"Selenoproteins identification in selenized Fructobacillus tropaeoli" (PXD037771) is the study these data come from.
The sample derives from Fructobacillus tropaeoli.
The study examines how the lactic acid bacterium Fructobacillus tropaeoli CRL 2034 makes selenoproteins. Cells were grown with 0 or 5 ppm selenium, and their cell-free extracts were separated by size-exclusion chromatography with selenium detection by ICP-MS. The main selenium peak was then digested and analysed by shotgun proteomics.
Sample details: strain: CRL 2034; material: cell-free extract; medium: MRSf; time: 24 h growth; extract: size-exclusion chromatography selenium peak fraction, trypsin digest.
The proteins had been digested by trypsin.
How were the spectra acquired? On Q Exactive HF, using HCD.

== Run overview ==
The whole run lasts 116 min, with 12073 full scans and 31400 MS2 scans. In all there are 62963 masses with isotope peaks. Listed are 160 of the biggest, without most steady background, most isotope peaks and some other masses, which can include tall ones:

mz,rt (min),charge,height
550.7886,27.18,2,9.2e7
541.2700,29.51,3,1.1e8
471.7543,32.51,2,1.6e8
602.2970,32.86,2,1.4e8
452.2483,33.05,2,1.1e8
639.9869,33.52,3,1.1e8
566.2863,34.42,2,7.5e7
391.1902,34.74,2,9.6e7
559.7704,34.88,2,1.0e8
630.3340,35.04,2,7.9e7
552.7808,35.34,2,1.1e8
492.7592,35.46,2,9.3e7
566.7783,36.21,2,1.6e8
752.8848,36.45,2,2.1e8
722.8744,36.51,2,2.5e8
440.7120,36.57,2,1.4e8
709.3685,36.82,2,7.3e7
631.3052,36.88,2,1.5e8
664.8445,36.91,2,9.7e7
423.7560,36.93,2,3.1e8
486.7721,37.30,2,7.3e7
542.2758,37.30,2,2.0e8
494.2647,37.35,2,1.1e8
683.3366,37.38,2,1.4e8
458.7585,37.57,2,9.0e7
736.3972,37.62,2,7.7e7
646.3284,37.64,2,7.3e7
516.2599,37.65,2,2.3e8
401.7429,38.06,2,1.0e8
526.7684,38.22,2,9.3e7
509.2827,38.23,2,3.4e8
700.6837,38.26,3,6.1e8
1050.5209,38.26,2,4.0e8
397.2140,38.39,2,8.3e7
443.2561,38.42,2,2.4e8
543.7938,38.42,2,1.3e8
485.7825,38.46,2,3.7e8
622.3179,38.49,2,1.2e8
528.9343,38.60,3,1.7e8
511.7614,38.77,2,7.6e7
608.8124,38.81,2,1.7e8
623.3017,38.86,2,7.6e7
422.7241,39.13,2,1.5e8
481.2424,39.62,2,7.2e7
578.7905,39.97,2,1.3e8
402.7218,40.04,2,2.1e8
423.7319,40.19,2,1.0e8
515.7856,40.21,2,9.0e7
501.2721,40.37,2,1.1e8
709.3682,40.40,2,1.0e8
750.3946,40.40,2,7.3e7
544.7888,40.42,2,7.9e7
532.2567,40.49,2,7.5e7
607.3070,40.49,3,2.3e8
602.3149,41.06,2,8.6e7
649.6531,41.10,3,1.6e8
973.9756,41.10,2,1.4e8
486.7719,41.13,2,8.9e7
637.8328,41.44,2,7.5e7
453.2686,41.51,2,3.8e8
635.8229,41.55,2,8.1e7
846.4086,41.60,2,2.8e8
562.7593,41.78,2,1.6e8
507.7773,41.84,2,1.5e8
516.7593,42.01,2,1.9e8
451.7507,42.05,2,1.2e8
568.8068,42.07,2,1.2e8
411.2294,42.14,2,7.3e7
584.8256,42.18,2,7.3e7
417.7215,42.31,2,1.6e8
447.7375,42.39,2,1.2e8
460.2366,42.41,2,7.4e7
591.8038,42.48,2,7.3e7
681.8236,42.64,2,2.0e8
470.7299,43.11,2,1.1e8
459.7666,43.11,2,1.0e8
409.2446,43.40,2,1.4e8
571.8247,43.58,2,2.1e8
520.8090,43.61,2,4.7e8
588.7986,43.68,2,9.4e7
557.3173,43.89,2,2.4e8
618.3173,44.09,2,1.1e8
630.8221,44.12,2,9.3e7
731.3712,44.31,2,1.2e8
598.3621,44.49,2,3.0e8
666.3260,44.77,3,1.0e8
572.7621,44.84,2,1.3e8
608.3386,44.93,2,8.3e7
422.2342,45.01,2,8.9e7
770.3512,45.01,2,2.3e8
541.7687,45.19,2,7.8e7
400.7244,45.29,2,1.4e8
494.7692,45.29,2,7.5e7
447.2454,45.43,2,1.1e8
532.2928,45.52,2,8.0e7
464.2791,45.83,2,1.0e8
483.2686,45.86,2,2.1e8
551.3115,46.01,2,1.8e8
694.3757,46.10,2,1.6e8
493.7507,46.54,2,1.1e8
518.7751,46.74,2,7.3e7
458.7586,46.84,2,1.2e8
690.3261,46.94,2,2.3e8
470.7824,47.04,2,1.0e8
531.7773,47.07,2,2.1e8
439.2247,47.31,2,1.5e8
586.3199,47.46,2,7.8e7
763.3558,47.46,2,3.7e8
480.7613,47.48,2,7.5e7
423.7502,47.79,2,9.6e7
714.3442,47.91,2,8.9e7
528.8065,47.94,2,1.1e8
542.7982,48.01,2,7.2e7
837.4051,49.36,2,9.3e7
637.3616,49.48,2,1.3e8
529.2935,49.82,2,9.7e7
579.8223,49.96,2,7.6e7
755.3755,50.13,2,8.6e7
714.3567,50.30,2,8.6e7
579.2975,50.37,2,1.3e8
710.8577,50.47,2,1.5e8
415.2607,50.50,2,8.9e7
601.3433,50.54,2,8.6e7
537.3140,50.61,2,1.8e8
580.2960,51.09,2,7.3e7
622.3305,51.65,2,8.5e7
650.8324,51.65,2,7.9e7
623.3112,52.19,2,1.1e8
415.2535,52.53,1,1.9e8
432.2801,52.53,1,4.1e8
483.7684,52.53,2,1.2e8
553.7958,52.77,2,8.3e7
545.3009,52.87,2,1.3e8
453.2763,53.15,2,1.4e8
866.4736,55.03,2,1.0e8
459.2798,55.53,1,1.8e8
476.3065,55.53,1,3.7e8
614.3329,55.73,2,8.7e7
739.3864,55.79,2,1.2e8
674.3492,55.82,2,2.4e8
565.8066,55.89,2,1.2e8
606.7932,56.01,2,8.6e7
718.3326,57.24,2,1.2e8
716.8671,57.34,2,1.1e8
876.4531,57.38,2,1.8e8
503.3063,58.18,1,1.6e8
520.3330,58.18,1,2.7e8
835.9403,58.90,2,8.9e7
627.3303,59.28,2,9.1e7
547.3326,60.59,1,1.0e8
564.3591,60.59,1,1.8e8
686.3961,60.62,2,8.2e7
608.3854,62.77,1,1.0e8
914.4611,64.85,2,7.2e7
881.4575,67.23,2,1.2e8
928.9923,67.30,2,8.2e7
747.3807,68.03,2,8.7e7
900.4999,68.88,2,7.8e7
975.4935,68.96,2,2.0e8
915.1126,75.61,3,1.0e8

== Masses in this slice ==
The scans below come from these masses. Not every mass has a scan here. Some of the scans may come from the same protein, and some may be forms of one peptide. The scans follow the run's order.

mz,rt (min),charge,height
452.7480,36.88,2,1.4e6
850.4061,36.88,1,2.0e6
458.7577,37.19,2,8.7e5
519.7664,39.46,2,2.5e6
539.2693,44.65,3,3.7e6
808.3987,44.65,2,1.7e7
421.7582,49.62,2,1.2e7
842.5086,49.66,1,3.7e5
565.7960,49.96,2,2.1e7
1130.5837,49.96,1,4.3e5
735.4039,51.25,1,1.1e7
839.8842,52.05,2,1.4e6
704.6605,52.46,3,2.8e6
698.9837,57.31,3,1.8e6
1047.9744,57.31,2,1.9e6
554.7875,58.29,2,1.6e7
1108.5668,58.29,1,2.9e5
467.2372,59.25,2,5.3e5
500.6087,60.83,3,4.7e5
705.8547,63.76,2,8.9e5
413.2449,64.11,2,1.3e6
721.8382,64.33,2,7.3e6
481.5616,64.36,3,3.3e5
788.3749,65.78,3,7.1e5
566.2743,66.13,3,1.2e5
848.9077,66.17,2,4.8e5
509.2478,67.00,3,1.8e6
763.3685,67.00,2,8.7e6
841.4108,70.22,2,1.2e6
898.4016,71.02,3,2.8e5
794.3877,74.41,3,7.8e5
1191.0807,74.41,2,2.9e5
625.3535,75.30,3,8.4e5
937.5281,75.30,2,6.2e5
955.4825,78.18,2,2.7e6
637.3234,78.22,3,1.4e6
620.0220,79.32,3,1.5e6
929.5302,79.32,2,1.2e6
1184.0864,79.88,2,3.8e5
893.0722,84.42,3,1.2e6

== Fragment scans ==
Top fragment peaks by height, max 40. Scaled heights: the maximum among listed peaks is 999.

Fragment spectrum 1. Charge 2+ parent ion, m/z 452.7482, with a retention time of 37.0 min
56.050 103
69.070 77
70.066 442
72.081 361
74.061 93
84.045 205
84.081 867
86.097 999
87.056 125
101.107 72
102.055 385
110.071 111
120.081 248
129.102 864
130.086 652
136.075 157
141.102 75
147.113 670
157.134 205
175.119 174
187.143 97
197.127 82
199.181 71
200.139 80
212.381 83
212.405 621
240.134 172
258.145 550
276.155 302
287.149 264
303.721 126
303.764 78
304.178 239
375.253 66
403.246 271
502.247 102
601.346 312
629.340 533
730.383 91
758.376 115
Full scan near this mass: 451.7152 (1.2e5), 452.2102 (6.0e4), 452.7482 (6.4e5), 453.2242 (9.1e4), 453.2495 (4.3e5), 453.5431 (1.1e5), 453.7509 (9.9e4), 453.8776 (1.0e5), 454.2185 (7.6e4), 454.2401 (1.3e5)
Best match: FRVPEEK (95%)
Peak annotations: {"immonium P": 70.07, "immonium V": 72.08, "immonium E-18": 84.05, "immonium K-17": 84.08, "immonium K": 101.11, "immonium E": 102.06, "immonium F": 120.08, "y1-18": 129.10, "y1-17": 130.09, "y1": 147.11, "int. VP": 197.13, "y2-18": 258.15, "y2": 276.16, "b2-17": 287.15, "b2": 304.18, "a3": 375.25, "b3": 403.25, "y4": 502.25, "a5": 601.35, "b5": 629.34, "a6": 730.38, "b6": 758.38}

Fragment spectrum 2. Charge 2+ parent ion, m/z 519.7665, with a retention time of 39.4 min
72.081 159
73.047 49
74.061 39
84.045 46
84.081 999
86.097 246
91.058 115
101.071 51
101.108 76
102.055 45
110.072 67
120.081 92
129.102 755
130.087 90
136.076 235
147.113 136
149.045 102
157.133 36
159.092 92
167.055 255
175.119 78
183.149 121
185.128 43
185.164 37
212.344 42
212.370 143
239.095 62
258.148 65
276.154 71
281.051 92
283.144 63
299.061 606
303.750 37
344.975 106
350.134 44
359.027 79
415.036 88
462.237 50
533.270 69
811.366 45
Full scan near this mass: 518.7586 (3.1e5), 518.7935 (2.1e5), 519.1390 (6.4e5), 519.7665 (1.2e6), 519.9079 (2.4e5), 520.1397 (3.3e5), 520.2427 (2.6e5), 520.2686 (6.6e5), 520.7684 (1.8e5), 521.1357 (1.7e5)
Best match: KVYDAWEK (99%)
Peak annotations: {"immonium V": 72.08, "immonium E-18": 84.05, "immonium K-17": 84.08, "a1": 101.11, "immonium E": 102.06, "y1-18": 129.10, "y1-17": 130.09, "immonium Y": 136.08, "y1": 147.11, "immonium W": 159.09, "y2-18": 258.15, "y2": 276.15, "y3": 462.24, "y4": 533.27, "y6": 811.37}

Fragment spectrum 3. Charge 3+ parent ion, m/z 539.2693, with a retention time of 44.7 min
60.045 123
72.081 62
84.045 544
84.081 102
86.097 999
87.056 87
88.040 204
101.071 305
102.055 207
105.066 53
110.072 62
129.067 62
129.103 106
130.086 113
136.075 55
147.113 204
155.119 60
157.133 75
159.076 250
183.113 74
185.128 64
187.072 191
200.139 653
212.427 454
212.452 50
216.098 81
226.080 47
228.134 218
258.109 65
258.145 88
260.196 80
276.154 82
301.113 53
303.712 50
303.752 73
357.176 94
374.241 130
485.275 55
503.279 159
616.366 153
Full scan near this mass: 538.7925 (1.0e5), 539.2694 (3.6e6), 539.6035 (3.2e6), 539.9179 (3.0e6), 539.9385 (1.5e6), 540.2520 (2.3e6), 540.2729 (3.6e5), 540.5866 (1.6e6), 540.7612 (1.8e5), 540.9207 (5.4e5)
Best match: NIENGEQSQLENLK (99%)
Peak annotations: {"immonium S": 60.05, "immonium E-18": 84.05, "immonium K-17": 84.08, "immonium L/I": 86.10, "a1": 87.06, "immonium Q": 101.07, "immonium E": 102.06, "y1-18": 129.10, "y1-17": 130.09, "y1": 147.11, "int. GE-28": 159.08, "int. GE": 187.07, "a2": 200.14, "int. QS": 216.10, "b2": 228.13, "int. EQ": 258.11, "y2": 260.20, "int. ENG": 301.11, "b3": 357.18, "y3": 374.24, "y4-18": 485.28, "y4": 503.28, "y5": 616.37}

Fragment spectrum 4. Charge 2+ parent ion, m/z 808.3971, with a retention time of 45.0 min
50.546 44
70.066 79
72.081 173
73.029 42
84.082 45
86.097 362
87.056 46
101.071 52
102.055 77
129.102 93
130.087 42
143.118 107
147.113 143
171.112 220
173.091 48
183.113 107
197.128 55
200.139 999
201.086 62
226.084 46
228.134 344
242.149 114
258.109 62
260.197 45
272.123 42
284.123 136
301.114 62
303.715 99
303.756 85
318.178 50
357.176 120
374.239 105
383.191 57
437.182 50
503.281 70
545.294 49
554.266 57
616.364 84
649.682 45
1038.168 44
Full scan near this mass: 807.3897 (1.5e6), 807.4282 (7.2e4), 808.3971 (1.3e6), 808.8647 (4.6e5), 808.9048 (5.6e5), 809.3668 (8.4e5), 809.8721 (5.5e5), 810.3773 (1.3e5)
Same neutral mass as scan 3, at another charge and at about the same time. Shared peaks include scan 3's b2, b3, y1, y2, y3, y4 and y5.
Best match: NIENGEQSQLENLK (99%)
Peak annotations: {"immonium K-17": 84.08, "immonium L/I": 86.10, "a1": 87.06, "immonium Q": 101.07, "immonium E": 102.06, "y1-18": 129.10, "y1-17": 130.09, "y1": 147.11, "a2": 200.14, "b2": 228.13, "int. QL": 242.15, "int. EQ": 258.11, "y2": 260.20, "int. ENG": 301.11, "b3": 357.18, "y3": 374.24, "y4": 503.28, "y5": 616.36}

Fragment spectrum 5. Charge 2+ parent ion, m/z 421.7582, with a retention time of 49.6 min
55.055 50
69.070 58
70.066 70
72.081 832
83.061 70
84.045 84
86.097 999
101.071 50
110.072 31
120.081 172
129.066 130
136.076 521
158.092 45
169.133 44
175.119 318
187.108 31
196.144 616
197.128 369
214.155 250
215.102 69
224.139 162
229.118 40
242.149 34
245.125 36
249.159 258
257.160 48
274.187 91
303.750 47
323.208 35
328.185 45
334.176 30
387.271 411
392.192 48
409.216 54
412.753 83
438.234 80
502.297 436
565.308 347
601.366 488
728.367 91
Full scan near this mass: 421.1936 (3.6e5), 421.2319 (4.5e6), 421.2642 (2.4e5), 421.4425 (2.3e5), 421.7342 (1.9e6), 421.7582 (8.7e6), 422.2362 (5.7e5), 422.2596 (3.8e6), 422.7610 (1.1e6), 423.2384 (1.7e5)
Best match: QIVDLVR (99%)
Peak annotations: {"immonium V": 72.08, "immonium Q-17": 84.05, "immonium L/I": 86.10, "a1": 101.07, "y1-17": 158.09, "y1": 175.12, "int. VD-28": 187.11, "a2": 214.16, "int. VD": 215.10, "b2-18": 224.14, "int. DL": 229.12, "b2": 242.15, "y2-17": 257.16, "y2": 274.19, "b3-18": 323.21, "int. IVD": 328.19, "y3": 387.27, "precursor-18^2": 412.75, "b4-18": 438.23, "y4": 502.30, "y5": 601.37}

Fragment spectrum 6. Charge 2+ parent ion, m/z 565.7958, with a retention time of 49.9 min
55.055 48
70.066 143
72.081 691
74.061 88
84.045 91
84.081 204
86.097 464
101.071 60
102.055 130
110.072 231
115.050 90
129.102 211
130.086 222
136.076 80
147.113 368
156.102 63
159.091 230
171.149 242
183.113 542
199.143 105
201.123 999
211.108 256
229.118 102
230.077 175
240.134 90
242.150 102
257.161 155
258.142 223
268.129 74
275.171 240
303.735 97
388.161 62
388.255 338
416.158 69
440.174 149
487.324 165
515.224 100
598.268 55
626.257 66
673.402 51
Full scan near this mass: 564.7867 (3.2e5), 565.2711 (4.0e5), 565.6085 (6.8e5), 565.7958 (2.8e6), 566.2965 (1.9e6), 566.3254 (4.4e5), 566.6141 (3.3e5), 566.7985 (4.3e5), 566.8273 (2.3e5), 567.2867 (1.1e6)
Best match: EVGGDWVIQK (99%)
Peak annotations: {"immonium V": 72.08, "immonium E-18": 84.05, "immonium K-17": 84.08, "immonium L/I": 86.10, "immonium Q": 101.07, "a1": 102.06, "int. GG": 115.05, "y1-18": 129.10, "y1-17": 130.09, "y1": 147.11, "immonium W": 159.09, "a2": 201.12, "b2-18": 211.11, "b2": 229.12, "int. GGD": 230.08, "int. IQ": 242.15, "y2-18": 257.16, "a3": 258.14, "b3-18": 268.13, "y2": 275.17, "y3": 388.26, "int. GGDW": 416.16, "b5-18": 440.17, "y4": 487.32, "b6-18": 626.26, "y5": 673.40}

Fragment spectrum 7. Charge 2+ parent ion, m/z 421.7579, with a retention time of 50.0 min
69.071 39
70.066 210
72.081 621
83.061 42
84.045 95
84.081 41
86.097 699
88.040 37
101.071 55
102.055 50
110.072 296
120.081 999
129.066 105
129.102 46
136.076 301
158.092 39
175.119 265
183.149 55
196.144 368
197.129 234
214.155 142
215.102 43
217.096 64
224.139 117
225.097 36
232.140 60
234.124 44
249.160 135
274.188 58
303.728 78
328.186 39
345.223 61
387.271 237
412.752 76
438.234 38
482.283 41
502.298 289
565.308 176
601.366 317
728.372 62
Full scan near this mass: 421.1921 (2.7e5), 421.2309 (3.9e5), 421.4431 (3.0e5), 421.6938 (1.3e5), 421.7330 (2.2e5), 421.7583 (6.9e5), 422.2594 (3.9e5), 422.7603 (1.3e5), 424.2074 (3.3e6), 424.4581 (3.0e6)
Same precursor as scan 5 and at about the same time. Shared peaks include that scan's y1, y2, y3, y4 and y5.
Best match: QIVDLVR (99%)
Peak annotations: {"immonium V": 72.08, "immonium Q-17": 84.05, "immonium L/I": 86.10, "immonium D": 88.04, "a1": 101.07, "y1-17": 158.09, "y1": 175.12, "a2": 214.16, "int. VD": 215.10, "b2-18": 224.14, "y2": 274.19, "int. IVD": 328.19, "y3": 387.27, "precursor-18^2": 412.75, "b4-18": 438.23, "y4": 502.30, "y5": 601.37}

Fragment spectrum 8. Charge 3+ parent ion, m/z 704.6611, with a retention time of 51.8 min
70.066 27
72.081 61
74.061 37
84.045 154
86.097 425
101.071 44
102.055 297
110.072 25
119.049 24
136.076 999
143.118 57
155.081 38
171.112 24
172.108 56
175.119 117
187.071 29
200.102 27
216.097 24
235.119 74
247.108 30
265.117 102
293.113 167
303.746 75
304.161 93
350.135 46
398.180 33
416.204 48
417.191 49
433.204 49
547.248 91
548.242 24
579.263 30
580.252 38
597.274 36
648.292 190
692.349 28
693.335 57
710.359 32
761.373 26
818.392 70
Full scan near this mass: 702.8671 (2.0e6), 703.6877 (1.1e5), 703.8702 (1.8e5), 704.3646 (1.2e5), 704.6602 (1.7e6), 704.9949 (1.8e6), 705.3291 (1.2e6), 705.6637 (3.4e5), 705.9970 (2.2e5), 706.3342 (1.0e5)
Best match: QAPHYIYEYEGLTNEER (99%)
Peak annotations: {"immonium P": 70.07, "immonium T": 74.06, "immonium E-18": 84.05, "immonium L/I": 86.10, "a1": 101.07, "immonium E": 102.06, "immonium H": 110.07, "immonium Y": 136.08, "int. GL-28": 143.12, "int. GL": 171.11, "a2": 172.11, "y1": 175.12, "int. EG": 187.07, "b2": 200.10, "int. TN": 216.10, "int. PH": 235.12, "y4-18^2": 265.12, "int. YE": 293.11, "y2": 304.16, "int. YEG": 350.14, "int. PHY": 398.18, "b4-18": 416.20, "b4-17": 417.19, "y3": 433.20, "y4": 547.25, "b5-18": 579.26, "b5-17": 580.25, "b5": 597.27, "y5": 648.29, "b6-18": 692.35, "b6-17": 693.34, "b6": 710.36, "y6": 761.37, "y7": 818.39}

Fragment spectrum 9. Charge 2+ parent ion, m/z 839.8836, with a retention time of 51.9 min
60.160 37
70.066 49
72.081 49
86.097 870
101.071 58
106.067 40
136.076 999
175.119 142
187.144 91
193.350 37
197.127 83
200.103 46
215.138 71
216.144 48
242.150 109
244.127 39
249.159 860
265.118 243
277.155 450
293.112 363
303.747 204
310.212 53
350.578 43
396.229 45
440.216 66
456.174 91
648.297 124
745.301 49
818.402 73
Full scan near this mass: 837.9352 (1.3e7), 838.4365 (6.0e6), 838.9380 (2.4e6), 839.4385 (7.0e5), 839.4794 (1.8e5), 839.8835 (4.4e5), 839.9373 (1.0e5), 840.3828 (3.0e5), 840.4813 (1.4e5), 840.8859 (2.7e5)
Relative to scan 8, this peptide measures about 433.21 Da lighter. Recurring here: scan 8's y1, y5 and y7. Shifted by that mass: scan 8's b6 to 277.16 (b2 here).
Best match: YIYEYEGLTNEER (75%)
Peak annotations: {"immonium L/I": 86.10, "immonium Y": 136.08, "y1": 175.12, "int. LT-28": 187.14, "int. LT-18": 197.13, "int. LT": 215.14, "a2": 249.16, "int. YE-28": 265.12, "b2": 277.16, "int. YE": 293.11, "b3": 440.22, "int. YEY": 456.17, "y5": 648.30, "y7": 818.40}

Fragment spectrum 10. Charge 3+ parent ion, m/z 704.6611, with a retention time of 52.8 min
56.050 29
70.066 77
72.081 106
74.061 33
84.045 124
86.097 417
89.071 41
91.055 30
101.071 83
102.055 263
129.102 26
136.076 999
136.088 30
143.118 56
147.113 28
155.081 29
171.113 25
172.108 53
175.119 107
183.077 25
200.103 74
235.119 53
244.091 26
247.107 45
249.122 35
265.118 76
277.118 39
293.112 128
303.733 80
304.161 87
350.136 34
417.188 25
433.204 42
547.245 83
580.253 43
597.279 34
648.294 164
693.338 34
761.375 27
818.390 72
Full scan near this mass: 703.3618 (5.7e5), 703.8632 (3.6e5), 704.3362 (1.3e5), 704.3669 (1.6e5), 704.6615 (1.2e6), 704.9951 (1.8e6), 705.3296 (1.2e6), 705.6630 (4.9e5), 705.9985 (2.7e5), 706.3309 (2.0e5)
The same precursor as scan 8. Shared peaks include scan 8's b5, y1, y2, y3, y4, y5, y6 and y7.
Best match: QAPHYIYEYEGLTNEER (99%)
Peak annotations: {"immonium P": 70.07, "immonium T": 74.06, "immonium E-18": 84.05, "immonium L/I": 86.10, "a1": 101.07, "immonium E": 102.06, "immonium Y": 136.08, "int. GL-28": 143.12, "int. GL": 171.11, "a2": 172.11, "y1": 175.12, "b2-17": 183.08, "b2": 200.10, "int. PH": 235.12, "int. NE": 244.09, "y4-18^2": 265.12, "int. YE": 293.11, "y2": 304.16, "int. YEG": 350.14, "b4-17": 417.19, "y3": 433.20, "y4": 547.25, "b5-17": 580.25, "b5": 597.28, "y5": 648.29, "b6-17": 693.34, "y6": 761.38, "y7": 818.39}

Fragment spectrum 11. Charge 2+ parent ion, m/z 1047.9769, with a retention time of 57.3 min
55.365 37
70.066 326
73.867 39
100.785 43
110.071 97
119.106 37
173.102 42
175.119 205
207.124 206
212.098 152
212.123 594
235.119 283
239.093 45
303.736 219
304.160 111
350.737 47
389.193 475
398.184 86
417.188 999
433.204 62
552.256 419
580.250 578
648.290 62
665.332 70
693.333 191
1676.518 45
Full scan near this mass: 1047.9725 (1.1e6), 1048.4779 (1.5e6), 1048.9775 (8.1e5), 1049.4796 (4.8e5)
Relative to scan 8, this peptide measures about 17.02 Da lighter. Shared peaks include that scan's y1, y2, y3 and y5. Shifted by that mass: that scan's b5 to 580.25, b6 to 693.33.
Best match: [-17.0265]-QAPHYIYEYEGLTNEER (90%)
Peak annotations: {"immonium P": 70.07, "immonium H": 110.07, "y1": 175.12, "int. PH-28": 207.12, "int. PH": 235.12, "y2": 304.16, "a4": 389.19, "int. PHY": 398.18, "b4": 417.19, "y3": 433.20, "a5": 552.26, "b5": 580.25, "y5": 648.29, "b6": 693.33}

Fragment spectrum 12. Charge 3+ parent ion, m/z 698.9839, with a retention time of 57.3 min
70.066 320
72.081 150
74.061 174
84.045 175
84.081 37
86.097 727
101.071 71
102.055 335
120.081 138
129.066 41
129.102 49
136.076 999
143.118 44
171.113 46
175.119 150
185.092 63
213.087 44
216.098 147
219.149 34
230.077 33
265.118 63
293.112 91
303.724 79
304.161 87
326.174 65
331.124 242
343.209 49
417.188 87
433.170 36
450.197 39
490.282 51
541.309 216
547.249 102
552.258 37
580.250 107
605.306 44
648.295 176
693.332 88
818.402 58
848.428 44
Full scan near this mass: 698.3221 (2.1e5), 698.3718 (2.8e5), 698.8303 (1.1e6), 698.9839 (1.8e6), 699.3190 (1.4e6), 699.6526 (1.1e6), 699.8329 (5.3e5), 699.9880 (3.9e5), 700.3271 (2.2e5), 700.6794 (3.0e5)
Same neutral mass as scan 11, in a different charge state and at about the same time. The peaks in common include that scan's b4, b5, b6, y1, y2 and y5.
Best match: [-17.0265]-QAPHYIYEYEGLTNEER (99%)
Peak annotations: {"immonium P": 70.07, "immonium T": 74.06, "a1": 84.05, "immonium L/I": 86.10, "immonium Q": 101.07, "immonium E": 102.06, "immonium Y": 136.08, "int. GL-28": 143.12, "int. GL": 171.11, "y1": 175.12, "int. TN": 216.10, "y4-18^2": 265.12, "int. YE": 293.11, "y2": 304.16, "b4": 417.19, "y4": 547.25, "a5": 552.26, "b5": 580.25, "y5": 648.30, "b6": 693.33, "y7": 818.40}

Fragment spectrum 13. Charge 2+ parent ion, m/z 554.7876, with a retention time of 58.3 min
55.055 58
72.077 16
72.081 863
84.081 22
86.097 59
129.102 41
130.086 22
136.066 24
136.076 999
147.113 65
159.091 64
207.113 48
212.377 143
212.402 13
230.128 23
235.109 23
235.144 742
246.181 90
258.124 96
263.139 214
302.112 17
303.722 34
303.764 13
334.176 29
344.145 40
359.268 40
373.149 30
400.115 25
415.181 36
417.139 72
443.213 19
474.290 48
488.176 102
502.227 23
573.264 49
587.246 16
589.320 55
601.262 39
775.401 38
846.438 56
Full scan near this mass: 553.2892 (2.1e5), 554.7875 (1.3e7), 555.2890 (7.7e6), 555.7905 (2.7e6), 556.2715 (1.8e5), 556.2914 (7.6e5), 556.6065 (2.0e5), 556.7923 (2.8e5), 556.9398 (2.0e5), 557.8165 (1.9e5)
Best match: VYAWDDIVK (99%)
Peak annotations: {"immonium V": 72.08, "immonium K-17": 84.08, "immonium L/I": 86.10, "y1-18": 129.10, "y1-17": 130.09, "immonium Y": 136.08, "y1": 147.11, "immonium W": 159.09, "int. YA-28": 207.11, "int. AW-28": 230.13, "int. YA": 235.11, "a2": 235.14, "y2": 246.18, "int. AW": 258.12, "b2": 263.14, "int. WD": 302.11, "b3": 334.18, "int. DDI": 344.15, "y3": 359.27, "int. AWD": 373.15, "int. WDD": 417.14, "int. DDIV": 443.21, "y4": 474.29, "int. AWDD": 488.18, "y5": 589.32, "y6": 775.40, "y7": 846.44}

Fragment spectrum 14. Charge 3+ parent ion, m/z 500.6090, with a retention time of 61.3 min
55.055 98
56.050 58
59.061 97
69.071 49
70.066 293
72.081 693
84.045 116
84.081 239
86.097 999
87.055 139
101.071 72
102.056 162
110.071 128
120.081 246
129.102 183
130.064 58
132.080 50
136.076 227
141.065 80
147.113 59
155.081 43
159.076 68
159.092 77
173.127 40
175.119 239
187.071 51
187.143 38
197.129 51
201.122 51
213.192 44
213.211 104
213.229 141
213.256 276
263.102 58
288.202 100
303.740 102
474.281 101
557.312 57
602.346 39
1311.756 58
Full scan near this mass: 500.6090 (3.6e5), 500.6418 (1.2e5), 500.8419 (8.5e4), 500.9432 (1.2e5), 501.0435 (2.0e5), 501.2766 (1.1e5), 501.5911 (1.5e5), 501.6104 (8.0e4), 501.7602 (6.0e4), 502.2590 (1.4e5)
Best match: KLEWINNQWIR (99%)
Peak annotations: {"immonium E-18": 84.05, "immonium K-17": 84.08, "immonium L/I": 86.10, "immonium N": 87.06, "immonium Q": 101.07, "immonium E": 102.06, "immonium W": 159.09, "y1": 175.12, "y2": 288.20, "y3": 474.28, "b4": 557.31, "y4": 602.35}

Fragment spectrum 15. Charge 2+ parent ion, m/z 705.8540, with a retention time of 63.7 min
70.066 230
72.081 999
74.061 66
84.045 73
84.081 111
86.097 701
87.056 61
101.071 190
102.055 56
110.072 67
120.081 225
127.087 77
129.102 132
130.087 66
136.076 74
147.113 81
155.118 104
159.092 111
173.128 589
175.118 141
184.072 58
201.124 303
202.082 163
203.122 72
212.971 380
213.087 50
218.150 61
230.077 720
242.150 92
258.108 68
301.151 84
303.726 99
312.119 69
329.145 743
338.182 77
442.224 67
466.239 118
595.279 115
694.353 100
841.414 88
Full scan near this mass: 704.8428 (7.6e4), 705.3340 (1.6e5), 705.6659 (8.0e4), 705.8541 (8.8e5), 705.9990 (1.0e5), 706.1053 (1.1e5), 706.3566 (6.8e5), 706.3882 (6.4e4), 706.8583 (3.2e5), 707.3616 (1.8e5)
Best match: NDVLQFVEQYR (99%)
Peak annotations: {"immonium V": 72.08, "immonium E-18": 84.05, "immonium L/I": 86.10, "a1": 87.06, "immonium Q": 101.07, "immonium E": 102.06, "immonium F": 120.08, "immonium Y": 136.08, "y1": 175.12, "a2": 202.08, "b2": 230.08, "int. LQ": 242.15, "int. EQ": 258.11, "a3": 301.15, "b3-17": 312.12, "b3": 329.15, "y2": 338.18, "b4": 442.22, "y3": 466.24, "y4": 595.28, "y5": 694.35, "y6": 841.41}

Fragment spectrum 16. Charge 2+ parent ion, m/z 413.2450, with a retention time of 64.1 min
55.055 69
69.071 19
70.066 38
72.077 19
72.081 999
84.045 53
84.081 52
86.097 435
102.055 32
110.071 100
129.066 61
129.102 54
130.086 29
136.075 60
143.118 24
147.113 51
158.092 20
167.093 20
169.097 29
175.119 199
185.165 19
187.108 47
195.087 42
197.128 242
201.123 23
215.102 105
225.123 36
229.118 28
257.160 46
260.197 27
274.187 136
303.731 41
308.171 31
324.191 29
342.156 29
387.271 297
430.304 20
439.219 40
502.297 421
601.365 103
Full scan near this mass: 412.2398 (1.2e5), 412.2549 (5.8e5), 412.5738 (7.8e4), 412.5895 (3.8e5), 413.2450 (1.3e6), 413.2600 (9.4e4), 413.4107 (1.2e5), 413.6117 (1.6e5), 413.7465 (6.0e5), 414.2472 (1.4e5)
Compared with scan 7, the neutral mass is about 17.03 Da lighter. The peaks in common include that scan's y1, y2, y3, y4 and y5.
Best match: [-17.0265]-QIVDLVR (99%)
Peak annotations: {"immonium V": 72.08, "a1": 84.05, "immonium L/I": 86.10, "y1-17": 158.09, "y1": 175.12, "int. VD-28": 187.11, "a2": 197.13, "int. DL-28": 201.12, "int. VD": 215.10, "b2": 225.12, "int. DL": 229.12, "y2-17": 257.16, "y2": 274.19, "b3": 324.19, "y3": 387.27, "b4": 439.22, "y4": 502.30, "y5": 601.37}

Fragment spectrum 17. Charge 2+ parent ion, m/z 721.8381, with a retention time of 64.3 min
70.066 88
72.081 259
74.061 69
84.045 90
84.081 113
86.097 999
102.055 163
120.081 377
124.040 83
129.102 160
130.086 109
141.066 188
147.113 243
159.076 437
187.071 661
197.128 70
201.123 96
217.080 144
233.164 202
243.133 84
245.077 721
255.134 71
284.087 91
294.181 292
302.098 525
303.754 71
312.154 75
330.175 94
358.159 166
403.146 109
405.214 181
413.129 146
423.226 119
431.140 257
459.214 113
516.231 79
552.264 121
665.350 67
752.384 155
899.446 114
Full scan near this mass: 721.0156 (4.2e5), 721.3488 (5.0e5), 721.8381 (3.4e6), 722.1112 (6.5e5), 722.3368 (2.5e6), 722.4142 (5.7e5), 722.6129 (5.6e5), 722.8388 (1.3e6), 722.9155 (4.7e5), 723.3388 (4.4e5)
Best match: GEDEIFSLEEFK (99%)
Peak annotations: {"immonium E-18": 84.05, "immonium K-17": 84.08, "immonium L/I": 86.10, "immonium E": 102.06, "immonium F": 120.08, "y1-18": 129.10, "y1-17": 130.09, "y1": 147.11, "a2": 159.08, "b2": 187.07, "int. SL": 201.12, "int. ED-28": 217.08, "int. EI": 243.13, "int. ED": 245.08, "b3-18": 284.09, "y2": 294.18, "b3": 302.10, "int. DEI": 358.16, "a4": 403.15, "y3-18": 405.21, "b4-18": 413.13, "y3": 423.23, "b4": 431.14, "y4": 552.26, "y5": 665.35, "y6": 752.38, "y7": 899.45}

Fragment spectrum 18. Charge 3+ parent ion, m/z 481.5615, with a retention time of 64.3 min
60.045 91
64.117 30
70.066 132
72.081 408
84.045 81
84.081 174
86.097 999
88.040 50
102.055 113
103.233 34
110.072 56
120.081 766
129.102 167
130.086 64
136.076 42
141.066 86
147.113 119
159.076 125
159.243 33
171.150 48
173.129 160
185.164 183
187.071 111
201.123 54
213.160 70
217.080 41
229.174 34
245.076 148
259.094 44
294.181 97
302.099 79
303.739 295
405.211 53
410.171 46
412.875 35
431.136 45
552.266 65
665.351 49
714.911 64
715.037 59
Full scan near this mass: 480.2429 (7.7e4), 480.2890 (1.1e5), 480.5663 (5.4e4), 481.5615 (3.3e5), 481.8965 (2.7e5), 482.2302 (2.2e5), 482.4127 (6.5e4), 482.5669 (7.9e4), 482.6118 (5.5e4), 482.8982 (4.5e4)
Same neutral mass as scan 17, at another charge and at about the same time. The peaks in common include scan 17's b2, b3, y1, y2, y4 and y5.
Best match: GEDEIFSLEEFK (99%)
Peak annotations: {"immonium S": 60.05, "immonium E-18": 84.05, "immonium K-17": 84.08, "immonium L/I": 86.10, "immonium D": 88.04, "immonium E": 102.06, "immonium F": 120.08, "y1-18": 129.10, "y1-17": 130.09, "y1": 147.11, "a2": 159.08, "int. SL-28": 173.13, "b2": 187.07, "int. SL": 201.12, "int. ED-28": 217.08, "int. ED": 245.08, "int. EE": 259.09, "y2": 294.18, "b3": 302.10, "y3-18": 405.21, "y4": 552.27, "y5": 665.35}

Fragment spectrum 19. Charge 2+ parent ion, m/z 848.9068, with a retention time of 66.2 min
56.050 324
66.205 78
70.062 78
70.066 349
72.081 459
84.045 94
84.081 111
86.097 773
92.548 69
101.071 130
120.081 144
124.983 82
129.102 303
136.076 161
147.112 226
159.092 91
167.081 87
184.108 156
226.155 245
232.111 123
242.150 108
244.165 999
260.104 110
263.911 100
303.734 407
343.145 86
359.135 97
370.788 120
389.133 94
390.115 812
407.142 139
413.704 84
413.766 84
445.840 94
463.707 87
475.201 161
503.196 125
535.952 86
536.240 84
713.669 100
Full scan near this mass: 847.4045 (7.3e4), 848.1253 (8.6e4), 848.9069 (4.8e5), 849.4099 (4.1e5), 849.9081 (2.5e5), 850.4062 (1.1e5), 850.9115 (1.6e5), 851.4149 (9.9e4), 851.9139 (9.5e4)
Best match: QMM[+15.9949]IYEALGWDVPK (85%)
Peak annotations: {"immonium P": 70.07, "immonium V": 72.08, "immonium E-18": 84.05, "immonium K-17": 84.08, "immonium L/I": 86.10, "a1": 101.07, "y1-18": 129.10, "immonium Y": 136.08, "y1": 147.11, "immonium W": 159.09, "y2-18": 226.16, "a2": 232.11, "int. ALG": 242.15, "y2": 244.17, "b2": 260.10, "b3-64": 343.15, "int. GWD": 359.14, "b3-18": 389.13, "b3-17": 390.12, "b3": 407.14, "b4-17": 503.20}

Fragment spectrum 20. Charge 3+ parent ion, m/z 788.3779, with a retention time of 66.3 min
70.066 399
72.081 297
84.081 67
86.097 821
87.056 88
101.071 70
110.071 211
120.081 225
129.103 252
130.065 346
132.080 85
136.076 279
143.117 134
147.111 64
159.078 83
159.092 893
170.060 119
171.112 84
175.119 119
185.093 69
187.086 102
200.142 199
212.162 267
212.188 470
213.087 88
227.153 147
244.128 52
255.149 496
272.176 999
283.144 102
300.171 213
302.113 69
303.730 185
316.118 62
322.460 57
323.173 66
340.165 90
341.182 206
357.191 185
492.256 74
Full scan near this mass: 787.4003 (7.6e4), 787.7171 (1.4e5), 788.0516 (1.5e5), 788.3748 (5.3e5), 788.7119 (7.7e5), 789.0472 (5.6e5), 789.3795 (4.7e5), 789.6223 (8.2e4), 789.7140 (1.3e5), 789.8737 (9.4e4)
Best match: WLGLDWDEAPDKPGQYGPYR (35%)
Peak annotations: {"immonium P": 70.07, "immonium K-17": 84.08, "immonium L/I": 86.10, "immonium Q": 101.07, "immonium Y": 136.08, "int. LG-28": 143.12, "immonium W": 159.09, "int. LG": 171.11, "y1": 175.12, "int. PD-28": 185.09, "int. PD": 213.09, "int. DK": 244.13, "a2": 272.18, "b2": 300.17, "int. DW": 302.11, "int. PDK": 341.18, "b3": 357.19, "y4": 492.26}

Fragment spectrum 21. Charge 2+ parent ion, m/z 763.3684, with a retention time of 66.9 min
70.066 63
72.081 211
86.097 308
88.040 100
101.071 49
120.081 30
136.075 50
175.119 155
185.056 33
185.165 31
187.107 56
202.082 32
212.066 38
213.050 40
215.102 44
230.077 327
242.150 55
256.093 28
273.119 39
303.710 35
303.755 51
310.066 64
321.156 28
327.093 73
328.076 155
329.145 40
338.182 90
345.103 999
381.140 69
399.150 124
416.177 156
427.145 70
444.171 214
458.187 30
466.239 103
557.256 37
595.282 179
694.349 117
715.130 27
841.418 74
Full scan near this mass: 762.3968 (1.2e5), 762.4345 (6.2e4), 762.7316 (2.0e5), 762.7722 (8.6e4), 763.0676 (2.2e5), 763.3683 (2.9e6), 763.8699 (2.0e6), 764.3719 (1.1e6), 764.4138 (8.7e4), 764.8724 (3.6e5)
Against scan 15, this peptide measures about 115.03 Da heavier. Shared peaks include that scan's y1, y2, y3, y4, y5 and y6. Moved by the same mass: that scan's b2 to 345.10 (b3 here), b3 to 444.17 (b4 here), b4 to 557.26 (b5 here).
Best match: DNDVLQFVEQYR (99%)
Peak annotations: {"immonium V": 72.08, "immonium L/I": 86.10, "a1": 88.04, "immonium Q": 101.07, "immonium F": 120.08, "immonium Y": 136.08, "y1": 175.12, "int. DV-28": 187.11, "a2": 202.08, "b2-18": 212.07, "b2-17": 213.05, "int. DV": 215.10, "b2": 230.08, "int. LQ": 242.15, "y2-17": 321.16, "b3-18": 327.09, "b3-17": 328.08, "int. NDV": 329.15, "y2": 338.18, "b3": 345.10, "a4": 416.18, "b4-17": 427.15, "b4": 444.17, "y3": 466.24, "b5": 557.26, "y4": 595.28, "y5": 694.35, "y6": 841.42}

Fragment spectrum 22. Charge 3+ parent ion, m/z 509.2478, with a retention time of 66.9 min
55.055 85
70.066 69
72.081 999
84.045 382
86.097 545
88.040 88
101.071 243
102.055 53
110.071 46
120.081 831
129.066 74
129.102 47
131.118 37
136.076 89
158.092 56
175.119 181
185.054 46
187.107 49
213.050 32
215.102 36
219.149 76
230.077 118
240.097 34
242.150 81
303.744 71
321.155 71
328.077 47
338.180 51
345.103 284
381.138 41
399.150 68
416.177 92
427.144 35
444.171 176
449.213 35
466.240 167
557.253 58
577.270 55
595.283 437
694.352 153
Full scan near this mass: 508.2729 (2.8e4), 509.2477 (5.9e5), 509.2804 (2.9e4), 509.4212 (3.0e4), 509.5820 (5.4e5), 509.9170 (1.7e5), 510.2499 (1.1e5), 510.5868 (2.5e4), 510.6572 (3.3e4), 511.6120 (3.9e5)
The same neutral mass as scan 21, at another charge and at about the same time. Recurring here: scan 21's b3, b4, b5, y1, y2, y3, y4 and y5.
Best match: DNDVLQFVEQYR (99%)
Peak annotations: {"immonium V": 72.08, "immonium E-18": 84.05, "immonium L/I": 86.10, "a1": 88.04, "immonium Q": 101.07, "immonium E": 102.06, "immonium F": 120.08, "immonium Y": 136.08, "y1-17": 158.09, "y1": 175.12, "int. DV-28": 187.11, "b2-17": 213.05, "int. DV": 215.10, "b2": 230.08, "int. LQ": 242.15, "y2-17": 321.16, "b3-17": 328.08, "y2": 338.18, "b3": 345.10, "a4": 416.18, "b4-17": 427.14, "b4": 444.17, "y3-17": 449.21, "y3": 466.24, "b5": 557.25, "y4-18": 577.27, "y4": 595.28, "y5": 694.35}

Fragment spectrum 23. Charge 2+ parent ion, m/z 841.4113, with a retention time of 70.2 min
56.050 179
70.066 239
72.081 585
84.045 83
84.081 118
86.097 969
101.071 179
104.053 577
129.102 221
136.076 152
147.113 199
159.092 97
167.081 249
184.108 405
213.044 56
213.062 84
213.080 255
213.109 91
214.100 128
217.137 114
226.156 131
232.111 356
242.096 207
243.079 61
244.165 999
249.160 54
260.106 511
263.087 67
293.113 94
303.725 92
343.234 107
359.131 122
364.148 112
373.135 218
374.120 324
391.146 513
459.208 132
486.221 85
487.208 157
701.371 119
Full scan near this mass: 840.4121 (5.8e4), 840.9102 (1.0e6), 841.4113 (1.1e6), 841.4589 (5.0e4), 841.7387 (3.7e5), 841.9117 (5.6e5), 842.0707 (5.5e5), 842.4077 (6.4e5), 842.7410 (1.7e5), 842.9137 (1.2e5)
Best match: QMMIYEALGWDVPK at M+1 (90%)
Peak annotations: {"immonium P": 70.07, "immonium V": 72.08, "immonium E-18": 84.05, "immonium K-17": 84.08, "immonium L/I": 86.10, "a1": 101.07, "immonium M": 104.05, "y1-18": 129.10, "immonium Y": 136.08, "y1": 147.11, "immonium W": 159.09, "y2-18": 226.16, "a2": 232.11, "b2-18": 242.10, "b2-17": 243.08, "y2": 244.17, "b2": 260.11, "int. MM": 263.09, "int. YE": 293.11, "y3": 343.23, "int. YEA": 364.15, "b3-18": 373.14, "b3-17": 374.12, "b3": 391.15, "b4-18": 486.22, "b4-17": 487.21}

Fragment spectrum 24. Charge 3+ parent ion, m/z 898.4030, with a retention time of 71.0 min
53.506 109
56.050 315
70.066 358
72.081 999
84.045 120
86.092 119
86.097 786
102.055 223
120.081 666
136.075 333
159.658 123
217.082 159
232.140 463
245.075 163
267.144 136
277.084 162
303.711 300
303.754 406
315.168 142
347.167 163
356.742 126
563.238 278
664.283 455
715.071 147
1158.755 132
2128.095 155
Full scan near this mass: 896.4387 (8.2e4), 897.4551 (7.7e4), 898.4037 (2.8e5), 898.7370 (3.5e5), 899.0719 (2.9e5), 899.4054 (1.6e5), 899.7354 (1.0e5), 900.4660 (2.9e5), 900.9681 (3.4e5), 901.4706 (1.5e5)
Best match: EPFFQLGEVTDEM[+15.9949]VDYLTSEDGR (60%)
Peak annotations: {"immonium P": 70.07, "immonium V": 72.08, "immonium E-18": 84.05, "immonium L/I": 86.10, "a1": 102.06, "immonium F": 120.08, "immonium Y": 136.08, "int. TD": 217.08, "y2": 232.14, "int. DE": 245.08, "int. EM[+15.9949]": 277.08, "y3": 347.17, "y5": 563.24, "y6": 664.28}

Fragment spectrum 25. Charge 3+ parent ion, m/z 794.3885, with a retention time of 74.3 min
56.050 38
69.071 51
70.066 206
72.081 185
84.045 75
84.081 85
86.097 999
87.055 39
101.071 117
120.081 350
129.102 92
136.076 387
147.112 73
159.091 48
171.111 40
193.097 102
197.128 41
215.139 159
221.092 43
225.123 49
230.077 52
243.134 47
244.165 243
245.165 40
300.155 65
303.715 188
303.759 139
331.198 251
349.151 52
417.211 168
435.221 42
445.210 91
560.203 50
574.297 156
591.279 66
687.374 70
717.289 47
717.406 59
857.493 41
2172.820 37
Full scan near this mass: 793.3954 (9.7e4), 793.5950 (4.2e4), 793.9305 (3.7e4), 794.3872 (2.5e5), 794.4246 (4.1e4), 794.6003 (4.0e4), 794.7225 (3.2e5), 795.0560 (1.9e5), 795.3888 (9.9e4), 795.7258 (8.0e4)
Best match: ELGYQPEAM[+15.9949]DNFIGLLGWSPK (90%)
Peak annotations: {"immonium P": 70.07, "immonium E-18": 84.05, "immonium K-17": 84.08, "immonium L/I": 86.10, "immonium N": 87.06, "immonium Q": 101.07, "immonium F": 120.08, "y1-18": 129.10, "immonium Y": 136.08, "y1": 147.11, "immonium W": 159.09, "int. LG": 171.11, "int. GY-28": 193.10, "a2": 215.14, "int. GY": 221.09, "b2-18": 225.12, "int. DN": 230.08, "b2": 243.13, "y2": 244.17, "b3": 300.16, "y3": 331.20, "int. GYQ": 349.15, "b4-18": 445.21, "int. PEAM[+15.9949]D": 560.20, "y5": 574.30, "b5": 591.28, "y6": 687.37, "y8": 857.49}

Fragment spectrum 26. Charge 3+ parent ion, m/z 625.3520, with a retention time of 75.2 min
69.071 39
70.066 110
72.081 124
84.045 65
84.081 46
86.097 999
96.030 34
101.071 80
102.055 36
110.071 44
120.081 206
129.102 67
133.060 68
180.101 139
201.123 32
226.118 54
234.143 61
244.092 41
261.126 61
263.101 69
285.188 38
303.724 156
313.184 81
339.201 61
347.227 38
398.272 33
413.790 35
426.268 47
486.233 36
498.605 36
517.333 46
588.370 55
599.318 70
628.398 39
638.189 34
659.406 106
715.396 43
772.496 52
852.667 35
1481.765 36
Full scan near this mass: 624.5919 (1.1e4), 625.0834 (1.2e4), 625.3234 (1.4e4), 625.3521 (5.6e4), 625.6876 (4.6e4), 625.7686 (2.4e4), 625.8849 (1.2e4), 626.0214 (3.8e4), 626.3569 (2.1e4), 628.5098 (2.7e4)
Best match: IM[+15.9949]PQLFDQIIAAGLISK (99%)
Peak annotations: {"immonium P": 70.07, "immonium Q-17": 84.05, "immonium K-17": 84.08, "immonium L/I": 86.10, "immonium Q": 101.07, "immonium F": 120.08, "y1-18": 129.10, "int. IS": 201.12, "int. PQ": 226.12, "y2": 234.14, "int. DQ": 244.09, "b2": 261.13, "int. FD": 263.10, "int. IAAG": 313.18, "int. PQL": 339.20, "y3": 347.23, "int. QIIA": 426.27, "b4": 486.23, "y5": 517.33, "y6": 588.37, "b5": 599.32, "y7": 659.41, "y8": 772.50}

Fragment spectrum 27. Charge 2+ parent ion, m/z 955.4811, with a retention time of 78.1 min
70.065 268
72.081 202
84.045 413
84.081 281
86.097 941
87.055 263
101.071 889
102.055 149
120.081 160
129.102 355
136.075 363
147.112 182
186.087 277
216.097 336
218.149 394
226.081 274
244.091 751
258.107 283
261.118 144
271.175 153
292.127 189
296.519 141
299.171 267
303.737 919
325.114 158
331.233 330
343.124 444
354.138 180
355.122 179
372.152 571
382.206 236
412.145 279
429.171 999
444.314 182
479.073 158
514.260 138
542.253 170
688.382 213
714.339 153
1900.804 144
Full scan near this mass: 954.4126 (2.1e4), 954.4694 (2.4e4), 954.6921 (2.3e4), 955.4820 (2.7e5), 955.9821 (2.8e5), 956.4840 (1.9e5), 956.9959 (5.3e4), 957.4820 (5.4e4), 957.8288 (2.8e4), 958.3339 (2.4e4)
Best match: NEQGIYQEFIDELLAK (99%)
Peak annotations: {"immonium E-18": 84.05, "immonium K-17": 84.08, "immonium L/I": 86.10, "a1": 87.06, "immonium Q": 101.07, "immonium E": 102.06, "immonium F": 120.08, "y1-18": 129.10, "immonium Y": 136.08, "y1": 147.11, "int. QG": 186.09, "a2": 216.10, "y2": 218.15, "b2-18": 226.08, "b2": 244.09, "int. EQ": 258.11, "int. YQ": 292.13, "int. QGI": 299.17, "y3": 331.23, "b3-18": 354.14, "b3-17": 355.12, "b3": 372.15, "b4-17": 412.15, "b4": 429.17, "y4": 444.31, "a5": 514.26, "b5": 542.25, "y6": 688.38}

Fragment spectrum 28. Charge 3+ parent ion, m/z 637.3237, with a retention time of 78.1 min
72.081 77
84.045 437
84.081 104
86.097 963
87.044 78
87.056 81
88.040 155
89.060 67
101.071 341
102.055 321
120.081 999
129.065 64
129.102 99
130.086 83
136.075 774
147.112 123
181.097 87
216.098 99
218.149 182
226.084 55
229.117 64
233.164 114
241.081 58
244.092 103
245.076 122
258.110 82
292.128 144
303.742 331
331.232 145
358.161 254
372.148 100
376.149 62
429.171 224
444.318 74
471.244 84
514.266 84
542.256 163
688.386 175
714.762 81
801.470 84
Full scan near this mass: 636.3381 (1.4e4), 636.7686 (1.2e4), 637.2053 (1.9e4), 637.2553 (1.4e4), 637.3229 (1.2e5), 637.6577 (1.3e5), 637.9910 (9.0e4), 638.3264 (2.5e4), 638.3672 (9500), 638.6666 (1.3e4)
Same neutral mass as scan 27, in a different charge state and at about the same time. Shared peaks include scan 27's b3, b4, b5, y1, y2, y3, y4 and y6.
Best match: NEQGIYQEFIDELLAK (99%)
Peak annotations: {"immonium E-18": 84.05, "immonium K-17": 84.08, "immonium L/I": 86.10, "a1": 87.06, "immonium D": 88.04, "immonium Q": 101.07, "immonium E": 102.06, "immonium F": 120.08, "y1-18": 129.10, "y1-17": 130.09, "immonium Y": 136.08, "y1": 147.11, "a2": 216.10, "y2": 218.15, "b2-18": 226.08, "int. ID": 229.12, "b2": 244.09, "int. DE": 245.08, "int. EQ": 258.11, "int. YQ": 292.13, "y3": 331.23, "int. IDE": 358.16, "b3": 372.15, "b4": 429.17, "y4": 444.32, "int. IDEL": 471.24, "b5": 542.26, "y6": 688.39, "y7": 801.47}

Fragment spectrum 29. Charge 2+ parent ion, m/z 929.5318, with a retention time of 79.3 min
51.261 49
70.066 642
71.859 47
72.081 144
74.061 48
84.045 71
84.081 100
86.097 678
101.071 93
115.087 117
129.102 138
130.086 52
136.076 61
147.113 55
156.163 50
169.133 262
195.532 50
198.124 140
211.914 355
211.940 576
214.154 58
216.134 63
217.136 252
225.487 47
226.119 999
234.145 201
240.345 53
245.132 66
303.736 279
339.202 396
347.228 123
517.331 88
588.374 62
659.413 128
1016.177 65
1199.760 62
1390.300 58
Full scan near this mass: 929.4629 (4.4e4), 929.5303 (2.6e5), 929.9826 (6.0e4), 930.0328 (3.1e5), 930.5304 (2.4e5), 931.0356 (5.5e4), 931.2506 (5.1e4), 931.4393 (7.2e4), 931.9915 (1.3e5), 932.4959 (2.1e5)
Compared with scan 26, the neutral mass is about 15.99 Da lighter. Recurring here: scan 26's y2, y3, y5, y6 and y7.
Best match: IMPQLFDQIIAAGLISK (90%)
Peak annotations: {"immonium P": 70.07, "immonium Q-17": 84.05, "immonium K-17": 84.08, "immonium L/I": 86.10, "immonium Q": 101.07, "y1-18": 129.10, "y1-17": 130.09, "y1": 147.11, "y2-18": 216.13, "a2": 217.14, "y2": 234.15, "b2": 245.13, "int. PQL": 339.20, "y3": 347.23, "y5": 517.33, "y6": 588.37, "y7": 659.41}

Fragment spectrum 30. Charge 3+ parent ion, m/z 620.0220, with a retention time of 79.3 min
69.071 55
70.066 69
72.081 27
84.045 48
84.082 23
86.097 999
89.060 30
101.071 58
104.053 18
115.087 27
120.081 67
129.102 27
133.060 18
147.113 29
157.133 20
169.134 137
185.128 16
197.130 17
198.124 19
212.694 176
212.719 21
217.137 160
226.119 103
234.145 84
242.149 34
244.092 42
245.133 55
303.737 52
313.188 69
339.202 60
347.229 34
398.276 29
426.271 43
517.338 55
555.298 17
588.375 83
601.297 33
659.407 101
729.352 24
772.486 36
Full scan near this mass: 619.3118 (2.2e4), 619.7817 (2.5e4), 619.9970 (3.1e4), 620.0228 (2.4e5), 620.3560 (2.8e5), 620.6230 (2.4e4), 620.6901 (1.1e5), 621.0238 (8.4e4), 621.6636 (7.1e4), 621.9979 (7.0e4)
Same neutral mass as scan 29, at another charge and at about the same time. The peaks in common include that scan's b2, y1, y2, y3, y5, y6 and y7.
Best match: IMPQLFDQIIAAGLISK (99%)
Peak annotations: {"immonium P": 70.07, "immonium Q-17": 84.05, "immonium K-17": 84.08, "immonium L/I": 86.10, "immonium Q": 101.07, "immonium M": 104.05, "immonium F": 120.08, "y1-18": 129.10, "y1": 147.11, "int. IA-28": 157.13, "int. IA": 185.13, "int. PQ-28": 198.12, "a2": 217.14, "int. PQ": 226.12, "y2": 234.15, "int. QL": 242.15, "int. DQ": 244.09, "b2": 245.13, "int. IAAG": 313.19, "int. PQL": 339.20, "y3": 347.23, "int. QIIA": 426.27, "y5": 517.34, "y6": 588.38, "int. PQLFD": 601.30, "y7": 659.41, "int. PQLFDQ": 729.35, "y8": 772.49}

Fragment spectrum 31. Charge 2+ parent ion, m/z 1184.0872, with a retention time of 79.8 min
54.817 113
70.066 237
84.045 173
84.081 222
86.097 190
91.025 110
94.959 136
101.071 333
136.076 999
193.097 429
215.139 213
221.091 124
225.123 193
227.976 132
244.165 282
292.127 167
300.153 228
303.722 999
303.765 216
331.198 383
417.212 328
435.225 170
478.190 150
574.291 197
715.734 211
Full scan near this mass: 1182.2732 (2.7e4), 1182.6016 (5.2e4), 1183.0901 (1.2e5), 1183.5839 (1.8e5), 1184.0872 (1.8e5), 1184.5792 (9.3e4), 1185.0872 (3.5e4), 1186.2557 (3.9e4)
Best match: ELGYQPEAMDNFIGLLGWSPK at M+2 (50%)
Peak annotations: {"immonium P": 70.07, "immonium E-18": 84.05, "immonium K-17": 84.08, "immonium L/I": 86.10, "immonium Q": 101.07, "immonium Y": 136.08, "int. GY-28": 193.10, "a2": 215.14, "int. GY": 221.09, "b2-18": 225.12, "y2": 244.17, "int. YQ": 292.13, "b3": 300.15, "y3": 331.20, "y5": 574.29}

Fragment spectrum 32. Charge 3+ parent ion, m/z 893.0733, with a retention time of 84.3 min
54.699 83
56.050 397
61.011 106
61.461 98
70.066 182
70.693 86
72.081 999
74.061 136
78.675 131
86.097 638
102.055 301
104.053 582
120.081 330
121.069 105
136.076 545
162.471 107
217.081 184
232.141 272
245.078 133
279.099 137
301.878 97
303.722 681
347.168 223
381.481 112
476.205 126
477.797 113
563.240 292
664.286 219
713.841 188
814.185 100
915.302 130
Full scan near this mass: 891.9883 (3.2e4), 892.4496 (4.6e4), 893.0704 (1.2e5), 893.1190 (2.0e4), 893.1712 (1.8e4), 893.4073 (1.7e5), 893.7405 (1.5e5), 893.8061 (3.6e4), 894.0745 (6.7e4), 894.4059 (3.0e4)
Best match: EPFFQLGEVTDEMVDYLTSEDGR (60%)
Peak annotations: {"immonium P": 70.07, "immonium V": 72.08, "immonium T": 74.06, "immonium L/I": 86.10, "a1": 102.06, "immonium M": 104.05, "immonium F": 120.08, "immonium Y": 136.08, "int. TD": 217.08, "y2": 232.14, "int. DE": 245.08, "y3": 347.17, "y4": 476.21, "y5": 563.24, "y6": 664.29}

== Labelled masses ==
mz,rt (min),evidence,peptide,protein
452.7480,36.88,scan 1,FRVPEEK,gltX
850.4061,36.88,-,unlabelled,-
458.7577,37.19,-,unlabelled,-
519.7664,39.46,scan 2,KVYDAWEK,gltX
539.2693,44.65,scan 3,NIENGEQSQLENLK,gltX
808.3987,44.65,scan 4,NIENGEQSQLENLK,gltX
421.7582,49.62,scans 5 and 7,QIVDLVR,gltX
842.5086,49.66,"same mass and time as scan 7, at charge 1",QIVDLVR,gltX
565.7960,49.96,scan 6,EVGGDWVIQK,gltX
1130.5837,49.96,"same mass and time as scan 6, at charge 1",EVGGDWVIQK,gltX
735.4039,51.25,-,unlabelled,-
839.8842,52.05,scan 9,YIYEYEGLTNEER (uncertain),"gltX, if the peptide is right"
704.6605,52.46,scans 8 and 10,QAPHYIYEYEGLTNEER,gltX
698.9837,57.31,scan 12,[-17.0265]-QAPHYIYEYEGLTNEER,gltX
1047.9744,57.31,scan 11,[-17.0265]-QAPHYIYEYEGLTNEER,gltX
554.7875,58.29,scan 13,VYAWDDIVK,gltX
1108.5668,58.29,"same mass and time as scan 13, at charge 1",VYAWDDIVK,gltX
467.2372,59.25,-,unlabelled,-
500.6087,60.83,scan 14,KLEWINNQWIR,gltX
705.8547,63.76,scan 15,NDVLQFVEQYR,gltX
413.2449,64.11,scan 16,[-17.0265]-QIVDLVR,gltX
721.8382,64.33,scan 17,GEDEIFSLEEFK,gltX
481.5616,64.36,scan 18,GEDEIFSLEEFK,gltX
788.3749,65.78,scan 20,WLGLDWDEAPDKPGQYGPYR (only a guess),"gltX, if the peptide is right"
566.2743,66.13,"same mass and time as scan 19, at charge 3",QMM[+15.9949]IYEALGWDVPK,gltX
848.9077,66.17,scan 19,QMM[+15.9949]IYEALGWDVPK,gltX
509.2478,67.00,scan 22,DNDVLQFVEQYR,gltX
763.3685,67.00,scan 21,DNDVLQFVEQYR,gltX
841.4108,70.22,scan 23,QMMIYEALGWDVPK at M+1,gltX
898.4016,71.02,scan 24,EPFFQLGEVTDEM[+15.9949]VDYLTSEDGR (uncertain),"gltX, if the peptide is right"
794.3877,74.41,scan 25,ELGYQPEAM[+15.9949]DNFIGLLGWSPK,gltX
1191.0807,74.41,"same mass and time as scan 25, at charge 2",ELGYQPEAM[+15.9949]DNFIGLLGWSPK,gltX
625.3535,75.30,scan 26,IM[+15.9949]PQLFDQIIAAGLISK,gltX
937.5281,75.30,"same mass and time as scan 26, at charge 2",IM[+15.9949]PQLFDQIIAAGLISK,gltX
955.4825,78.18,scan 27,NEQGIYQEFIDELLAK,gltX
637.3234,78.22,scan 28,NEQGIYQEFIDELLAK,gltX
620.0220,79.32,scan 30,IMPQLFDQIIAAGLISK,gltX
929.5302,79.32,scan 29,IMPQLFDQIIAAGLISK,gltX
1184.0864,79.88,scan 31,ELGYQPEAMDNFIGLLGWSPK at M+2 (only a guess),"gltX, if the peptide is right"
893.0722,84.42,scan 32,EPFFQLGEVTDEMVDYLTSEDGR (uncertain),"gltX, if the peptide is right"

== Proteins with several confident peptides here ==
- Scans 1, 2, 3, 4, 5, 6, 7, 8, 10, 11, 12, 13, 14, 15, 16, 17, 18, 19, 21, 22, 23, 25, 26, 27, 28, 29 and 30: 15 peptides of Glutamate--tRNA ligase (gltX, A0ABM9N0E0). These scans cover residues 51-64, 89-104, 129-145, 163-178, 187-196, 232-245, 265-309, 328-338, 344-360, 387-393 and 417-424 of its 498 residues. Scans 9, 20, 24, 31 and 32 may belong here too.